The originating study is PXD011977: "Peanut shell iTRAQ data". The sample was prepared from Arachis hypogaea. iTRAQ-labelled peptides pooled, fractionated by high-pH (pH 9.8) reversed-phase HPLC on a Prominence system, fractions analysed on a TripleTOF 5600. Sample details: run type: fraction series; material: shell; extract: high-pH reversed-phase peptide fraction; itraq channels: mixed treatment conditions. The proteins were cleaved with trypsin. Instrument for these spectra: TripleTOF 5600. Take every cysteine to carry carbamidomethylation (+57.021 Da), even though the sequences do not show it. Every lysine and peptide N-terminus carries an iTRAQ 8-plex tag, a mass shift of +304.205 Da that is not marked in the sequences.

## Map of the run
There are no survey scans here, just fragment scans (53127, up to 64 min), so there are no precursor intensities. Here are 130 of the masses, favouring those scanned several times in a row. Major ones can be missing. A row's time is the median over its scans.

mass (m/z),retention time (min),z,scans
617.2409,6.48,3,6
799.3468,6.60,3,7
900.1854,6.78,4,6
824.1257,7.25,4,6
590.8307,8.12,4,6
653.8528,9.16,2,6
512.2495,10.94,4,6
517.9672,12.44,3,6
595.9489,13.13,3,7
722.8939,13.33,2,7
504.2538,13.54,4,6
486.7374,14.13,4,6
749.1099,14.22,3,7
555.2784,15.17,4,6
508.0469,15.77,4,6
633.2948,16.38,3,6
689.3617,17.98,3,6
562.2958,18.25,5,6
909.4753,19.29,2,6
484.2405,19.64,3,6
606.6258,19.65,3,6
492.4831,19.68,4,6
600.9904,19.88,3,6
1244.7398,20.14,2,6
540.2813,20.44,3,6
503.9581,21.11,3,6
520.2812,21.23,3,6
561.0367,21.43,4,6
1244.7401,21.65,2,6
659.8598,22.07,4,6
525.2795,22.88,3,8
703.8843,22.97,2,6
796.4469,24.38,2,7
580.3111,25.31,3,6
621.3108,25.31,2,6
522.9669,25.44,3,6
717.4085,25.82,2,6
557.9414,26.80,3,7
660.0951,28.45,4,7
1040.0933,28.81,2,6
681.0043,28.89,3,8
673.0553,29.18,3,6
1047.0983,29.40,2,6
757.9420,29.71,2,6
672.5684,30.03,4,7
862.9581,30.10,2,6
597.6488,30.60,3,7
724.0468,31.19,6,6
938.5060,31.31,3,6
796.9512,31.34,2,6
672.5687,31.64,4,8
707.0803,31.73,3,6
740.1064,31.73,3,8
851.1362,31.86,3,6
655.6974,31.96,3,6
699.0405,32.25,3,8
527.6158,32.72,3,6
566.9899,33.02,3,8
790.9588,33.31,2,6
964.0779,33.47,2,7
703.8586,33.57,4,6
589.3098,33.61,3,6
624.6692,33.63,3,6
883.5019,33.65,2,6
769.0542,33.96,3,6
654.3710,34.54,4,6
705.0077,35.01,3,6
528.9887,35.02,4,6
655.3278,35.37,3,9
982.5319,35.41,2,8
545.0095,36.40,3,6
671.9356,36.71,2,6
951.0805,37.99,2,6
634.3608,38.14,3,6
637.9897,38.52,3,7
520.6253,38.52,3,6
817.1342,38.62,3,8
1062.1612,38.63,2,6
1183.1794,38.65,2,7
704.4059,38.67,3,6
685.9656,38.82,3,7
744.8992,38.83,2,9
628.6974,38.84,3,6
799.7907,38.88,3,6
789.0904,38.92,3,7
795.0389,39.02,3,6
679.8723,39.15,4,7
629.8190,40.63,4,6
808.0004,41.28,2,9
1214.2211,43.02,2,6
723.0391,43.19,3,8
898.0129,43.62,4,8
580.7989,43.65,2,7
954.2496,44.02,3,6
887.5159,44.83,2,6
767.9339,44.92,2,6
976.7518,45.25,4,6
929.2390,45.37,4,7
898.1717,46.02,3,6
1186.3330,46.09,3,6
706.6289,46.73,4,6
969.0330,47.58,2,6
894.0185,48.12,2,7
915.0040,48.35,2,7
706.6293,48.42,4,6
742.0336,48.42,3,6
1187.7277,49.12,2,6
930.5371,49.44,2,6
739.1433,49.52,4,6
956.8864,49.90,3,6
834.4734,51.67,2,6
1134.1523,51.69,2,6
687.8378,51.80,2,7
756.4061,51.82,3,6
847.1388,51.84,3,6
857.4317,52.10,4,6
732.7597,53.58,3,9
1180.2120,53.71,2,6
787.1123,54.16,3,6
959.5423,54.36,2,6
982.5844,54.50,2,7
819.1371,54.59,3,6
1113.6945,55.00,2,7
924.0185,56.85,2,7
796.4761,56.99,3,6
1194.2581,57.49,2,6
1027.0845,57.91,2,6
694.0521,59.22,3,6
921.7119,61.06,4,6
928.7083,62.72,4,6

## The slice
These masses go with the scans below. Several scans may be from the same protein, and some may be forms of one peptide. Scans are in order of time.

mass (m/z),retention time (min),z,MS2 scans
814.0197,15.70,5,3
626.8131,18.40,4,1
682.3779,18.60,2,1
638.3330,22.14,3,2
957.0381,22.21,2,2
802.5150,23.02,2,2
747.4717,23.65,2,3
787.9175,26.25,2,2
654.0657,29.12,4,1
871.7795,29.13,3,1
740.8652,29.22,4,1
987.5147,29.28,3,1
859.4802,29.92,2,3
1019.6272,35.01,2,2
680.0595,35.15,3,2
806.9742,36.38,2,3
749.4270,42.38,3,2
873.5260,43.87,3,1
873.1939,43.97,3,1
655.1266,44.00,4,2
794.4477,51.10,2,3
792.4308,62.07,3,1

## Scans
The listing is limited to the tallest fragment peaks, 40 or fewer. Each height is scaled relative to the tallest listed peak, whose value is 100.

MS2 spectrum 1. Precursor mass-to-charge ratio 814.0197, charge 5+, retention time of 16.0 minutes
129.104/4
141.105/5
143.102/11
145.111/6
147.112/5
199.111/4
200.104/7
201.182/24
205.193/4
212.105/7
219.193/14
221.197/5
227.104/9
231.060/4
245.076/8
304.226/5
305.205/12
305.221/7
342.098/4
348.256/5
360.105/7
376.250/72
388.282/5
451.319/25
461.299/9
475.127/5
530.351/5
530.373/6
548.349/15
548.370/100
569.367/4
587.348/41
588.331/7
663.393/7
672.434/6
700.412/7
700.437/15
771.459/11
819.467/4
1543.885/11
Top candidate: ATQLAESLGEMGDQVFSDDILMEIFTRTDPK
Reliability: possible
Could also be: APNLANAGPKPESSSVAQDDEDVDETGVDPK isolated at M+1 (unlikely)
Assignments under the best match:
y2 548.37
b1 376.25
b3-H2O 587.35
y1 451.32
b4-H2O 700.44
b5-H2O 771.46
y3 663.39
b3-NH3 588.33
a1 348.26
internal-DD 231.06

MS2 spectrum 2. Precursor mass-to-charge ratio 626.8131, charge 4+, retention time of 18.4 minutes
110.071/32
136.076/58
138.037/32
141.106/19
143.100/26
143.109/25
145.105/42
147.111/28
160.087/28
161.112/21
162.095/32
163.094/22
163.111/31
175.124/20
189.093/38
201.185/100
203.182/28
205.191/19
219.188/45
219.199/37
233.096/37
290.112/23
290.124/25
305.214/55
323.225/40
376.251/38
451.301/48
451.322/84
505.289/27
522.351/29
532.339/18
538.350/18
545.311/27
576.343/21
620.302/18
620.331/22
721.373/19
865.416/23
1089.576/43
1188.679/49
Top candidate: AEDTSGVDLESSLSTQEK
Reliability: probable
Could also be: nothing close
Assignments:
y1 451.32
whole tag 305.21
b1 376.25
b2 505.29
b6 865.42
b3 620.33
b4 721.37

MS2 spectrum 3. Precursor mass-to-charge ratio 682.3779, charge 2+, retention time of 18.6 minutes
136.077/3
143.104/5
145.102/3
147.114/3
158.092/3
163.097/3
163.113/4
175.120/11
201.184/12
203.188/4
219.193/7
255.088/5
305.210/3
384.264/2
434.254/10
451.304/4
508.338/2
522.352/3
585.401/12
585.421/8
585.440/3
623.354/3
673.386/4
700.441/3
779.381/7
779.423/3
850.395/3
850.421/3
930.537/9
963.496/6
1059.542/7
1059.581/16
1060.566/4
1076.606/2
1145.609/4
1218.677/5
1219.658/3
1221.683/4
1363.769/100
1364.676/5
Top candidate: ETEDALLLR
Reliability: confident
Could also be: nothing close
Assignments:
y5 585.40
y1 175.12
b1 434.25
y8 930.54
b4 779.38
b6 963.50
prec-H2O^2+ 673.39
b5 850.42
y6 700.44
y1-NH3 158.09
y3-NH3 384.26
b7 1076.61

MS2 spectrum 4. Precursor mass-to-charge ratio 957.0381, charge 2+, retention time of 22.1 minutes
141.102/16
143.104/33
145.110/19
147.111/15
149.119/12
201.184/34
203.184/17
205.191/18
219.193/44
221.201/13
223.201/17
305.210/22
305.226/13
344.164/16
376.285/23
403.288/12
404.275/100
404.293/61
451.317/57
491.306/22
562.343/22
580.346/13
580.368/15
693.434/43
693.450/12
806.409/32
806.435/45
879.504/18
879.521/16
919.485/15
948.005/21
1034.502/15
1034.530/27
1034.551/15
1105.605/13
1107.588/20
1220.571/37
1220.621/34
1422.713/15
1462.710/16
Top candidate: VSAEDLDADLEK
Reliability: confident
Could also be: nothing close
Assignments:
b1 404.28
y1 451.32
b9 1220.57
b5 806.41
b7 1034.53
a1 376.29
whole tag 305.21
b2 491.31
b3 562.34
prec-H2O^2+ 948.01
y7 1107.59
y5 879.50
b11 1462.71
y10 1422.71
b6 919.49
y2 580.37
y3 693.45

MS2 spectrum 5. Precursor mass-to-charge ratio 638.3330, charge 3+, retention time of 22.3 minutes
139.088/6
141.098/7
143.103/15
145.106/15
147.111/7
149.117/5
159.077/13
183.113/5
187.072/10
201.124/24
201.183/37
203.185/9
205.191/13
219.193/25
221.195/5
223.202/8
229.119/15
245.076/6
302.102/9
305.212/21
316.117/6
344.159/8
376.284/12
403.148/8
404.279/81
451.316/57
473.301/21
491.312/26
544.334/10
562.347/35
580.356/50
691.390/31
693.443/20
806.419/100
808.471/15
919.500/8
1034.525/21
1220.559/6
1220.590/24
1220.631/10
The same neutral mass as scan 4, at another charge and at about the same time. The peaks in common include that scan's b3, b5, b6, b7, b9, y1, y2 and y3.
Top candidate: VSAEDLDADLEK
Reliability: confident
Could also be: nothing close
Assignments:
b5 806.42
b1 404.28
y1 451.32
y2 580.36
b3 562.35
b4 691.39
b2 491.31
internal-DL-CO 201.12
b9 1220.59
b7 1034.53
whole tag 305.21
b2-H2O 473.30
y3 693.44
y4 808.47
internal-DL 229.12
internal-SA 159.08
a1 376.28
b3-H2O 544.33
internal-DA 187.07
b6 919.50
internal-ED 245.08

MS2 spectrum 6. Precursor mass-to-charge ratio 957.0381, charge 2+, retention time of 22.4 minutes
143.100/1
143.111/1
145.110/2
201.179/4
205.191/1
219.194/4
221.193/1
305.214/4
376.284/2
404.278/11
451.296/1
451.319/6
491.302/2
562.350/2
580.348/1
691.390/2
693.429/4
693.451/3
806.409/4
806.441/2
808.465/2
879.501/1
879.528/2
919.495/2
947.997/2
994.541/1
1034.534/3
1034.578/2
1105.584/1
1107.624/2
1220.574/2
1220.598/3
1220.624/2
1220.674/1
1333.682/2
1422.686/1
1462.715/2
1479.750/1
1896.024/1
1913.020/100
The same precursor as scan 4 and at about the same time. Shared peaks include that scan's b5, b6, b7, b9, b11, y1, y3 and y5.
Top candidate: VSAEDLDADLEK
Reliability: confident
Could also be: nothing close
Assignments:
b1 404.28
y1 451.32
whole tag 305.21
b5 806.41
b7 1034.53
y3 693.45
b9 1220.60
b3 562.35
b10 1333.68
a1 376.28
b6 919.50
b4 691.39
y4 808.47
y7 1107.62
b11 1462.72
prec-H2O^2+ 948.00
y5 879.50
y6 994.54
b8 1105.58

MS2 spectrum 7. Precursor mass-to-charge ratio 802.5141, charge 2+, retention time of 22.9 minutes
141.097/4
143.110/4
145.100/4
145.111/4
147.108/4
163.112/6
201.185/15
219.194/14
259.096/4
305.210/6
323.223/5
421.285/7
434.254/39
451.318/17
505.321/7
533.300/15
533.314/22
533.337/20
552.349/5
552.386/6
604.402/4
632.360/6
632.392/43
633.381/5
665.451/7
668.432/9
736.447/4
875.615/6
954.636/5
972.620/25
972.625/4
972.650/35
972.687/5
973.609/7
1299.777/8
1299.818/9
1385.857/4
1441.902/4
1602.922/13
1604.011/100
Top candidate: EVVPPILTK
Reliability: confident
Could also be: nothing close
Assignments:
b3 632.39
b1 434.25
y6 972.65
b2 533.31
y1 451.32
a2 505.32
y3 665.45
whole tag 305.21
y6-H2O 954.64
a3 604.40

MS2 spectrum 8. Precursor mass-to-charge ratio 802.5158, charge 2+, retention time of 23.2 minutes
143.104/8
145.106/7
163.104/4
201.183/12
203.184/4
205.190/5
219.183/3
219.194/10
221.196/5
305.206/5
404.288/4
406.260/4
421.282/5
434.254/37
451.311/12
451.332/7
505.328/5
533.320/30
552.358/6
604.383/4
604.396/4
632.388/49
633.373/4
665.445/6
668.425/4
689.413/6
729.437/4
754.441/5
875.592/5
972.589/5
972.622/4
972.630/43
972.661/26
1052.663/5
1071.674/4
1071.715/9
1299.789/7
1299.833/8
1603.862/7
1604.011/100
Same precursor as scan 7 and at about the same time. Recurring here: that scan's b1, b2, b3, y1, y3 and y6.
Top candidate: EVVPPILTK
Reliability: confident
Could also be: nothing close
Assignments:
prec 1604.01
b3 632.39
y6 972.63
b1 434.25
b2 533.32
y1 451.31
y7 1071.72
y2 552.36
y3 665.45
a2 505.33
b7 1052.66
y5 875.59
internal-PPIL 421.28
a1 406.26
b4 729.44
a3 604.40

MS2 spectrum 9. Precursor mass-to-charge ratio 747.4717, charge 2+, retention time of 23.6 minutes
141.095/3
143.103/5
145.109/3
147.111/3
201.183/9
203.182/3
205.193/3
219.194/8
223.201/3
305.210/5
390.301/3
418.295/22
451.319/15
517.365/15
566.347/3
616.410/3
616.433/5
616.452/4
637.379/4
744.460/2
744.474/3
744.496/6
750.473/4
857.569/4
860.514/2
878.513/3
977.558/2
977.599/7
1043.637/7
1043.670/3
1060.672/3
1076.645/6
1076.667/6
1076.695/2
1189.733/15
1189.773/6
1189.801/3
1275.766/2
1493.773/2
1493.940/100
Top candidate: LVVQLADK
Reliability: confident
Could also be: nothing close
Assignments:
b1 418.30
b2 517.37
y1 451.32
y6 977.60
b7 1043.64
y7 1076.67
b4 744.50
whole tag 305.21
b3 616.43
y3 637.38
y4 750.47
b5 857.57
y5 878.51
a1 390.30
y2 566.35
y5-H2O 860.51

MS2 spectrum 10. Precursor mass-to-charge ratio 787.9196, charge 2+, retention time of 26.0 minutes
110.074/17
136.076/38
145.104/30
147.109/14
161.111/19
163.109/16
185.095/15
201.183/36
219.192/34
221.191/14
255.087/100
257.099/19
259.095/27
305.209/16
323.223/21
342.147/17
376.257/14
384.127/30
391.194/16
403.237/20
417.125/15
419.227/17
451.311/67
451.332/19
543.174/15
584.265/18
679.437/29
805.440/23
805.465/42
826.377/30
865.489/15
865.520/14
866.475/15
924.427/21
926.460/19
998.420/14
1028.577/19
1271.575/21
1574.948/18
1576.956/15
Top candidate: unknown

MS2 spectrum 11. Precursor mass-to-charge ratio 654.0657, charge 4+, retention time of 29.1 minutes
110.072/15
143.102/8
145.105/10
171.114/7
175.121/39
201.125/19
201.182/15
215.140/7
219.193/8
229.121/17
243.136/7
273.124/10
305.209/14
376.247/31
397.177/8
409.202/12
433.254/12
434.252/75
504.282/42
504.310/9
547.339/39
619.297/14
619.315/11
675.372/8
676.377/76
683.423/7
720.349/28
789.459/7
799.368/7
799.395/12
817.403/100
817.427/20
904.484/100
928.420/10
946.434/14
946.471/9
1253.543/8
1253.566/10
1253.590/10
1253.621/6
Top candidate: AQFDSTVGIHPSSAEEFVTMR
Reliability: possible
Could also be: nothing close
Assignments:
y1 175.12
b1 376.25
imm H 110.07
y11 1253.59
b2 504.31

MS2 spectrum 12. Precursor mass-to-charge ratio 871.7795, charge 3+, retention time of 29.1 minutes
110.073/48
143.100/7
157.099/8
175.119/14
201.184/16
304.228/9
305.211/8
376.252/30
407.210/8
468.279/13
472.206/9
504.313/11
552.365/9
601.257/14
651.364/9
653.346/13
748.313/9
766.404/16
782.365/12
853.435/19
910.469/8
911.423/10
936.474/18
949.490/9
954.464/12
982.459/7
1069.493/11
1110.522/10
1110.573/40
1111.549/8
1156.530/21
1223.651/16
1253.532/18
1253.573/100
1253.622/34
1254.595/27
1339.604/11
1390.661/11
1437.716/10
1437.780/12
Top candidate: AQFDSTVGIHPSSAEEFVTMR
Reliability: confident
Could also be: nothing close
Assignments:
y11 1253.57
imm H 110.07
b8 1110.57
b1 376.25
y10 1156.53
b5 853.44
b6-H2O 936.47
b4 766.40
b9 1223.65
y1 175.12
y5 653.35
y12 1390.66
y9 1069.49
b2 504.31
y7 911.42
y20-H2O^2+ 1110.52
b3 651.36
internal-PSSAE 472.21
internal-VG 157.10
whole tag 305.21
y3 407.21
y8 982.46

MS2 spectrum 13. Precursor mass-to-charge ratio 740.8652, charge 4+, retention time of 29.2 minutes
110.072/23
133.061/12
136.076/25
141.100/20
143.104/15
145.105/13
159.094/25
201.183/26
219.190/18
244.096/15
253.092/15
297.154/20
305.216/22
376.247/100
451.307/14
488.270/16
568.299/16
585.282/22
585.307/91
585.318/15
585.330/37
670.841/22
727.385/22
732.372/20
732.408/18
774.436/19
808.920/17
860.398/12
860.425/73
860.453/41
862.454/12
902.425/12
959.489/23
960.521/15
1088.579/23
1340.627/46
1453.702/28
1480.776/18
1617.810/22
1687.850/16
Top candidate: APETAWQHDLYADQAVGAFPAQGGR
Reliability: confident
Could also be: nothing close
Assignments:
b1 376.25
y6 585.31
y9 860.43
b9 1340.63
imm Y 136.08
imm W 159.09
imm H 110.07
b7 1088.58
y10 959.49
b9^2+ 670.84
b10^2+ 727.39
whole tag 305.22
y7 732.37
b5 774.44
b11^2+ 808.92
b12 1687.85
y5 488.27
y6-NH3 568.30
internal-DQ 244.10
b6 960.52

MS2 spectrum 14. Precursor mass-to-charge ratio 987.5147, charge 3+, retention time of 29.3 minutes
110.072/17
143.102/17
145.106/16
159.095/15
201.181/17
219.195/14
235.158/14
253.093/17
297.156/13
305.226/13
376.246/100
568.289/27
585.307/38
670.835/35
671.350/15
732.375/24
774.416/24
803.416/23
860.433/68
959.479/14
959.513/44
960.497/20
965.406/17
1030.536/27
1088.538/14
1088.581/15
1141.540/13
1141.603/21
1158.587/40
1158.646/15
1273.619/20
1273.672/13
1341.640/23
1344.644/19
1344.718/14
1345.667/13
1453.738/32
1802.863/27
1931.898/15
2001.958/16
Same neutral mass as scan 13, in a different charge state and at about the same time. Recurring here: scan 13's b1, b7, b9^2+, y6, y7 and y9.
Top candidate: APETAWQHDLYADQAVGAFPAQGGR
Reliability: confident
Could also be: nothing close
Assignments:
b1 376.25
y9 860.43
y10 959.51
y12 1158.59
y6 585.31
b9^2+ 670.84
b10 1453.74
y11 1030.54
y6-NH3 568.29
b13 1802.86
b5 774.42
y7 732.38
y8 803.42
y13 1273.62
b6 960.50
y14 1344.64
imm H 110.07
internal-HD 253.09
b15 2001.96
b7 1088.58
internal-PAQ 297.16

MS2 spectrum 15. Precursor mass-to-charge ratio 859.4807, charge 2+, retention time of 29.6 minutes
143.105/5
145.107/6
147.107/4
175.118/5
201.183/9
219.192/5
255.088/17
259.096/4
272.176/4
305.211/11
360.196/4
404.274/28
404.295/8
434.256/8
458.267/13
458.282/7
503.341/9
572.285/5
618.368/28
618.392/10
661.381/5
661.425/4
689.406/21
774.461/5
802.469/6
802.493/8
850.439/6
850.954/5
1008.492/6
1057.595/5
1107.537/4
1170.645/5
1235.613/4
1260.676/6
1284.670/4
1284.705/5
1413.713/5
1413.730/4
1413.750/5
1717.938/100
Top candidate: ENLLNSVADVSPR
Reliability: confident
Could also be: nothing close
Assignments:
prec 1717.94
y4 458.27
whole tag 305.21
b1 434.26
b9 1260.68
y12 1284.71
y11 1170.65
b3 661.38
y1 175.12
prec-NH3^2+ 850.95
b7-NH3 1057.60
b4 774.46
y2 272.18

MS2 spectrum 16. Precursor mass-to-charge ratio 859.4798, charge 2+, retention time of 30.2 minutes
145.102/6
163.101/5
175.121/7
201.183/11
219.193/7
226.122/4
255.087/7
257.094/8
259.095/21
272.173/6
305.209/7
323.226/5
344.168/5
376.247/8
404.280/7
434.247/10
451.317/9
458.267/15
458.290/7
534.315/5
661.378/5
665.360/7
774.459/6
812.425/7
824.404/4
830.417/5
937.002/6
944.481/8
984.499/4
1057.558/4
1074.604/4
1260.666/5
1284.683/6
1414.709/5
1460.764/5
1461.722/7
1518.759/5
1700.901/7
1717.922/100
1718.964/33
The same precursor as scan 15. Recurring here: that scan's b1, b3, b4, b9, y1, y2, y4 and y12.
Top candidate: ENLLNSVADVSPR
Reliability: confident
Could also be: nothing close
Assignments:
prec 1717.92
y4 458.27
b1 434.25
y9 944.48
y1 175.12
y8-H2O 812.43
whole tag 305.21
b4 774.46
y12 1284.68
y2 272.17
b9 1260.67
y8 830.42
b3 661.38
b7 1074.60
y10 1057.56

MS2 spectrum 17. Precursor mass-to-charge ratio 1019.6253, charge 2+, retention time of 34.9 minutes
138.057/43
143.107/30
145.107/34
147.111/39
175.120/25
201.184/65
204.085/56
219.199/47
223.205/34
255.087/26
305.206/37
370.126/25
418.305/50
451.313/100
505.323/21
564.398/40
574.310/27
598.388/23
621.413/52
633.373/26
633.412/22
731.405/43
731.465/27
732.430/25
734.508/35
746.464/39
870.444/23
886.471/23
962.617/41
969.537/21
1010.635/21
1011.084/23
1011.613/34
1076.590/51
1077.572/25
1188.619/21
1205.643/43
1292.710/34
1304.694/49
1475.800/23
Top candidate: LSQLTNDEVLGLK
Reliability: confident
Could also be: nothing close
Assignments:
y1 451.31
y3 621.41
b7 1076.59
b9 1304.69
b8 1205.64
y6 962.62
y2 564.40
b4 746.46
y4 734.51
y9 1292.71
b3 633.37
prec-NH3^2+ 1011.08
b2 505.32
b8-NH3 1188.62

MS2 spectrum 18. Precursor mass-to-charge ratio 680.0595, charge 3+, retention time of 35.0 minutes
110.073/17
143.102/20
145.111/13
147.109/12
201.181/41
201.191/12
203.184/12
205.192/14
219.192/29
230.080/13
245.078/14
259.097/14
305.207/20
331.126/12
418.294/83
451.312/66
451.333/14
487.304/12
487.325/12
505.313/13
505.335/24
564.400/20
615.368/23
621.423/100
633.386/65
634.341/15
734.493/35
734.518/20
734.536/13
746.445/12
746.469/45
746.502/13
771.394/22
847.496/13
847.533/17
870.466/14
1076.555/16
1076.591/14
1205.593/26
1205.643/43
Same neutral mass as scan 17, at another charge and at about the same time. Shared peaks include scan 17's b3, b4, b7, b8, y1, y2, y3 and y4.
Top candidate: LSQLTNDEVLGLK
Reliability: confident
Could also be: nothing close
Assignments:
y3 621.42
b1 418.29
y1 451.31
b3 633.39
b4 746.47
b8 1205.64
b2 505.34
b3-H2O 615.37
y2 564.40
y4 734.52
b5 847.53
internal-DE 245.08
b7 1076.59
internal-TND 331.13
b2-H2O 487.33

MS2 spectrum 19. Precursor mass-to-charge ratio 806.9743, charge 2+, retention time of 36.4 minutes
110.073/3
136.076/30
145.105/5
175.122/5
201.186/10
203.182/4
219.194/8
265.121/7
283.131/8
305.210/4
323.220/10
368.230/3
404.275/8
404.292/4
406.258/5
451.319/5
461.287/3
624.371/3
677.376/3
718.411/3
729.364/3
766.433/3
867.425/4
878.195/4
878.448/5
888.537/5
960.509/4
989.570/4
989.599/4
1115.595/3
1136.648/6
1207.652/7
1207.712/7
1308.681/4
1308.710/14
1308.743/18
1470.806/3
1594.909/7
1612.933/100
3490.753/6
Top candidate: TAFTIGYGLPLR
Reliability: confident
Could also be: nothing close
Assignments:
prec 1612.93
imm Y 136.08
y10 1136.65
y1 175.12
y8 888.54
b1 406.26
whole tag 305.21
y9 989.57
y6 718.41
y3-NH3 368.23
b3 624.37
b8 1115.60

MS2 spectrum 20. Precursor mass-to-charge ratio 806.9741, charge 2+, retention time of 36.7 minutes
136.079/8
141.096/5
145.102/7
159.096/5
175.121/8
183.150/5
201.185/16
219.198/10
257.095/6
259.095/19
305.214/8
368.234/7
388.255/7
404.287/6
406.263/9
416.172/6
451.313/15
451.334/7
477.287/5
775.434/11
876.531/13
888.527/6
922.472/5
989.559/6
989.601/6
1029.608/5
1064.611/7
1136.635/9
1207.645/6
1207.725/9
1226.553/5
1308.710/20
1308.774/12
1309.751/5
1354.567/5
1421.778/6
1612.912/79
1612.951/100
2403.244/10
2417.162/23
The same precursor as scan 19 and at about the same time. The peaks in common include that scan's b1, y1, y8, y9 and y10.
Top candidate: TAFTIGYGLPLR
Reliability: probable
Could also be: nothing close
Assignments:
y7 775.43
b1 406.26
y10 1136.64
y1 175.12
y3-NH3 368.23
y9 989.56
y8 888.53
b2 477.29

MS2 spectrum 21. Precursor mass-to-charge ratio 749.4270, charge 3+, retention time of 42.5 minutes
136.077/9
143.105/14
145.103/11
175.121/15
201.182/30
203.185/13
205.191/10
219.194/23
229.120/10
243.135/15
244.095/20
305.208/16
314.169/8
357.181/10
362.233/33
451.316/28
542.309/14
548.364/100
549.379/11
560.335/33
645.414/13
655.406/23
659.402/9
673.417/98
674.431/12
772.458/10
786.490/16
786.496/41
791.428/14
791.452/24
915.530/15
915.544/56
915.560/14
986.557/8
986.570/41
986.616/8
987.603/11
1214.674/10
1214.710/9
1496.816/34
Top candidate: GPTLLEALDQINEPK
Reliability: confident
Could also be: nothing close
Assignments:
y2 548.36
b4 673.42
b6 915.54
b7 986.57
b5 786.50
b1 362.23
b3 560.34
y1 451.32
y4 791.45
b4-H2O 655.41
internal-LE 243.14
y3-H2O 659.40
b9 1214.71
internal-LEA 314.17

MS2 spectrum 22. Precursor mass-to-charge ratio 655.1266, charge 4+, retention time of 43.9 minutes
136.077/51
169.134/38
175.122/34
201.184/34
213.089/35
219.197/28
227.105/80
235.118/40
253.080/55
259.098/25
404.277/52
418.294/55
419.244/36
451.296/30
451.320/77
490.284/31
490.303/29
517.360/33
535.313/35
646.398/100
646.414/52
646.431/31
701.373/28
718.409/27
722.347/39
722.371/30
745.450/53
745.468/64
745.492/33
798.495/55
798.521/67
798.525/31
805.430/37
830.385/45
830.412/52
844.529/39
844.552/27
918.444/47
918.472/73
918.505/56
Top candidate: LVEVVPELPDPVLDPHIK
Reliability: probable
Could also be: nothing close
Assignments:
y1 451.32
y4 798.52
b4 745.47
b1 418.29
b3 646.41
b2 517.36
b5 844.55

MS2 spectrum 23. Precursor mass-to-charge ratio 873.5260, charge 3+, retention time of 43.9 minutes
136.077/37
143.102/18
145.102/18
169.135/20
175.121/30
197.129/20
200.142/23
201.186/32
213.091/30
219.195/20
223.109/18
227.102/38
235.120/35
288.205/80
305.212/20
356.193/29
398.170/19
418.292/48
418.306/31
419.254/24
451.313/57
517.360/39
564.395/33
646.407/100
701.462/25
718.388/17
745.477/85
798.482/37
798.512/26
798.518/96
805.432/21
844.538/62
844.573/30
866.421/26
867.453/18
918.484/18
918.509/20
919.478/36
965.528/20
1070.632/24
Top candidate: LVEVVPELPDPVLDPHIK isolated at M+1
Reliability: confident
Could also be: nothing close
Assignments:
b3 646.41
b4 745.48
b5 844.54
y1 451.31
b1 418.29
b2 517.36
y2 564.40
y4 798.51
y3 701.46
b7 1070.63
whole tag 305.21

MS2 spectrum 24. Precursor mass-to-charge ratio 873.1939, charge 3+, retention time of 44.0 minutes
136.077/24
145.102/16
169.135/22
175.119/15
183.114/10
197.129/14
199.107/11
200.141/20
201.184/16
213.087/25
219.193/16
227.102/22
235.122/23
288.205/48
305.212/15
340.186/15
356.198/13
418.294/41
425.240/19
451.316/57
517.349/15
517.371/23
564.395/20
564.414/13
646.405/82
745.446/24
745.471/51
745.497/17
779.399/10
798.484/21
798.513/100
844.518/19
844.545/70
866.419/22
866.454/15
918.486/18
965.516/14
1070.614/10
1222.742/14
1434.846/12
The same neutral mass as scan 22, in a different charge state and at about the same time. Shared peaks include scan 22's b1, b2, b3, b4, b5, y1 and y4.
Top candidate: LVEVVPELPDPVLDPHIK
Reliability: confident
Could also be: nothing close
Assignments:
y4 798.51
b3 646.41
b5 844.55
y1 451.32
b4 745.47
b1 418.29
internal-PD 213.09
b2 517.37
internal-PE 227.10
y2 564.40
internal-EVVP 425.24
whole tag 305.21
internal-PEL 340.19
y8 1222.74
internal-VP 197.13
internal-PE-CO 199.11

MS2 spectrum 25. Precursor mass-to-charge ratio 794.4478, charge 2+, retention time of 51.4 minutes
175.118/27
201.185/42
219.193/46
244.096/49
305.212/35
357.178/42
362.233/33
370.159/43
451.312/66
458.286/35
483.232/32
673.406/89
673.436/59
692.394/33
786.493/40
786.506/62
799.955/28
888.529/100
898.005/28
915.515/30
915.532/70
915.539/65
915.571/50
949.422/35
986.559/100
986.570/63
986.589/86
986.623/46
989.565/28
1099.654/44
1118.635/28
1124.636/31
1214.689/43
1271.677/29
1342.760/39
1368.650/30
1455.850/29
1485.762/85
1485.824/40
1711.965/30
Against scan 21, this peptide measures about 658.38 Da lighter. The peaks in common include that scan's b1, b4, b5, b6, b7 and b9.
Top candidate: GPTLLEALDQIN
Reliability: confident
Could also be: nothing close
Assignments:
b4 673.41
b7 986.59
b6 915.54
b5 786.51
b8 1099.65
b9 1214.69
y3-NH3 357.18
b10 1342.76
whole tag 305.21
b1 362.23
b11 1455.85

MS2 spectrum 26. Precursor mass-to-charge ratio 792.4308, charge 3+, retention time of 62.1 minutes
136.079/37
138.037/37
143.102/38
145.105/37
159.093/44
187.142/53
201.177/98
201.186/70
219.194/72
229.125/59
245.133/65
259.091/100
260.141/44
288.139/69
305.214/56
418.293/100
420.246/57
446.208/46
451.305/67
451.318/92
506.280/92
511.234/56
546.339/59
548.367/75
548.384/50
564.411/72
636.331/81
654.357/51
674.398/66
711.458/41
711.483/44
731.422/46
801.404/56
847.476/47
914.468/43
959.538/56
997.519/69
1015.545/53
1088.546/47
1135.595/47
Top candidate: DFSFLTILGTEVELPFSR
Reliability: probable
Could also be: nothing close
Assignments:
y4 506.28
b3-H2O 636.33
b6-H2O 997.52
y4-NH3^2+ 245.13
b1 420.25
whole tag 305.21
b4 801.40
b6 1015.55
b3 654.36
y7 847.48
y13^2+ 731.42

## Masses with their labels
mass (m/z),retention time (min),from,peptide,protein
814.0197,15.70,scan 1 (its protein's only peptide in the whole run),ATQLAESLGEMGDQVFSDDILMEIFTRTDPK (uncertain),"F-box domain-containing protein (A0A444YQ35), if the peptide is right (rests on one peptide)"
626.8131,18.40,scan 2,AEDTSGVDLESSLSTQEK,ycf1
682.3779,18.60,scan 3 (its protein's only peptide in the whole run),ETEDALLLR,SHSP domain-containing protein (A0A445E271) (rests on one peptide)
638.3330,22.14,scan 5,VSAEDLDADLEK,RRM domain-containing protein (A0A445BVK4)
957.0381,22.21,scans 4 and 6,VSAEDLDADLEK,RRM domain-containing protein (A0A445BVK4)
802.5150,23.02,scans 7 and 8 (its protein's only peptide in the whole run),EVVPPILTK,Citrate synthase (A0A444Y174) (rests on one peptide)
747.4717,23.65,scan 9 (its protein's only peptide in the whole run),LVVQLADK,ornithine carbamoyltransferase (A0A444YWV9) (rests on one peptide)
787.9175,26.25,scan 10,unknown,-
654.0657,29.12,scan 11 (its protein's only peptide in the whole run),AQFDSTVGIHPSSAEEFVTMR (uncertain),"Glutathione reductase (A0A445CYF4), if the peptide is right (rests on one peptide)"
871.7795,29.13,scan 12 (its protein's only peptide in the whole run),AQFDSTVGIHPSSAEEFVTMR,Glutathione reductase (A0A445CYF4) (rests on one peptide)
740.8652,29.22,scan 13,APETAWQHDLYADQAVGAFPAQGGR,RRM domain-containing protein (A0A445BVK4)
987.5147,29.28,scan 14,APETAWQHDLYADQAVGAFPAQGGR,RRM domain-containing protein (A0A445BVK4)
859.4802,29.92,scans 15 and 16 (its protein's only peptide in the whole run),ENLLNSVADVSPR,Acyl-coenzyme A oxidase (A0A445DZS7) (rests on one peptide)
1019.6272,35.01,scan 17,LSQLTNDEVLGLK,"Histidinol dehydrogenase, chloroplastic (A0A444WPM8)"
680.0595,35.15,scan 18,LSQLTNDEVLGLK,"Histidinol dehydrogenase, chloroplastic (A0A444WPM8)"
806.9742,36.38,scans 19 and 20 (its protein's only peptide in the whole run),TAFTIGYGLPLR,Dolichyl-diphosphooligosaccharide--protein glycosyltransferase subunit 1 (A0A445CDB6) (rests on one peptide)
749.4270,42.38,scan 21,GPTLLEALDQINEPK,Elongation factor 1-alpha (A0A445BD10)
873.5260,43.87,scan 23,LVEVVPELPDPVLDPHIK isolated at M+1,"Histidinol dehydrogenase, chloroplastic (A0A444WPM8)"
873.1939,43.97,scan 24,LVEVVPELPDPVLDPHIK,"Histidinol dehydrogenase, chloroplastic (A0A444WPM8)"
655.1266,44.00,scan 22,LVEVVPELPDPVLDPHIK,"Histidinol dehydrogenase, chloroplastic (A0A444WPM8)"
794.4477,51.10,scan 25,GPTLLEALDQIN,Elongation factor 1-alpha (A0A445BD10)
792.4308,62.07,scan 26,DFSFLTILGTEVELPFSR,ycf1

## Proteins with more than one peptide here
- Scans 2 and 26: 2 peptides of Protein TIC 214 (ycf1, A0A1C7D2B7). These scans cover residues 870-887 and 1452-1469 of its 1757 residues.
- Scans 4, 5, 6, 13 and 14: 2 peptides of RRM domain-containing protein (Ahy_A08g039194, A0A445BVK4). These scans cover residues 57-81 and 228-239 of its 248 residues.
- Scans 17, 18, 22, 23 and 24: 2 peptides of Histidinol dehydrogenase, chloroplastic (Ahy_Scaffold6g107860, A0A444WPM8). These scans cover residues 68-80 and 124-141 of its 498 residues.
- Scans 21 and 25: 2 peptides of Elongation factor 1-alpha (Ahy_A09g041498, A0A445BD10). These scans cover residues 222-236 of its 456 residues.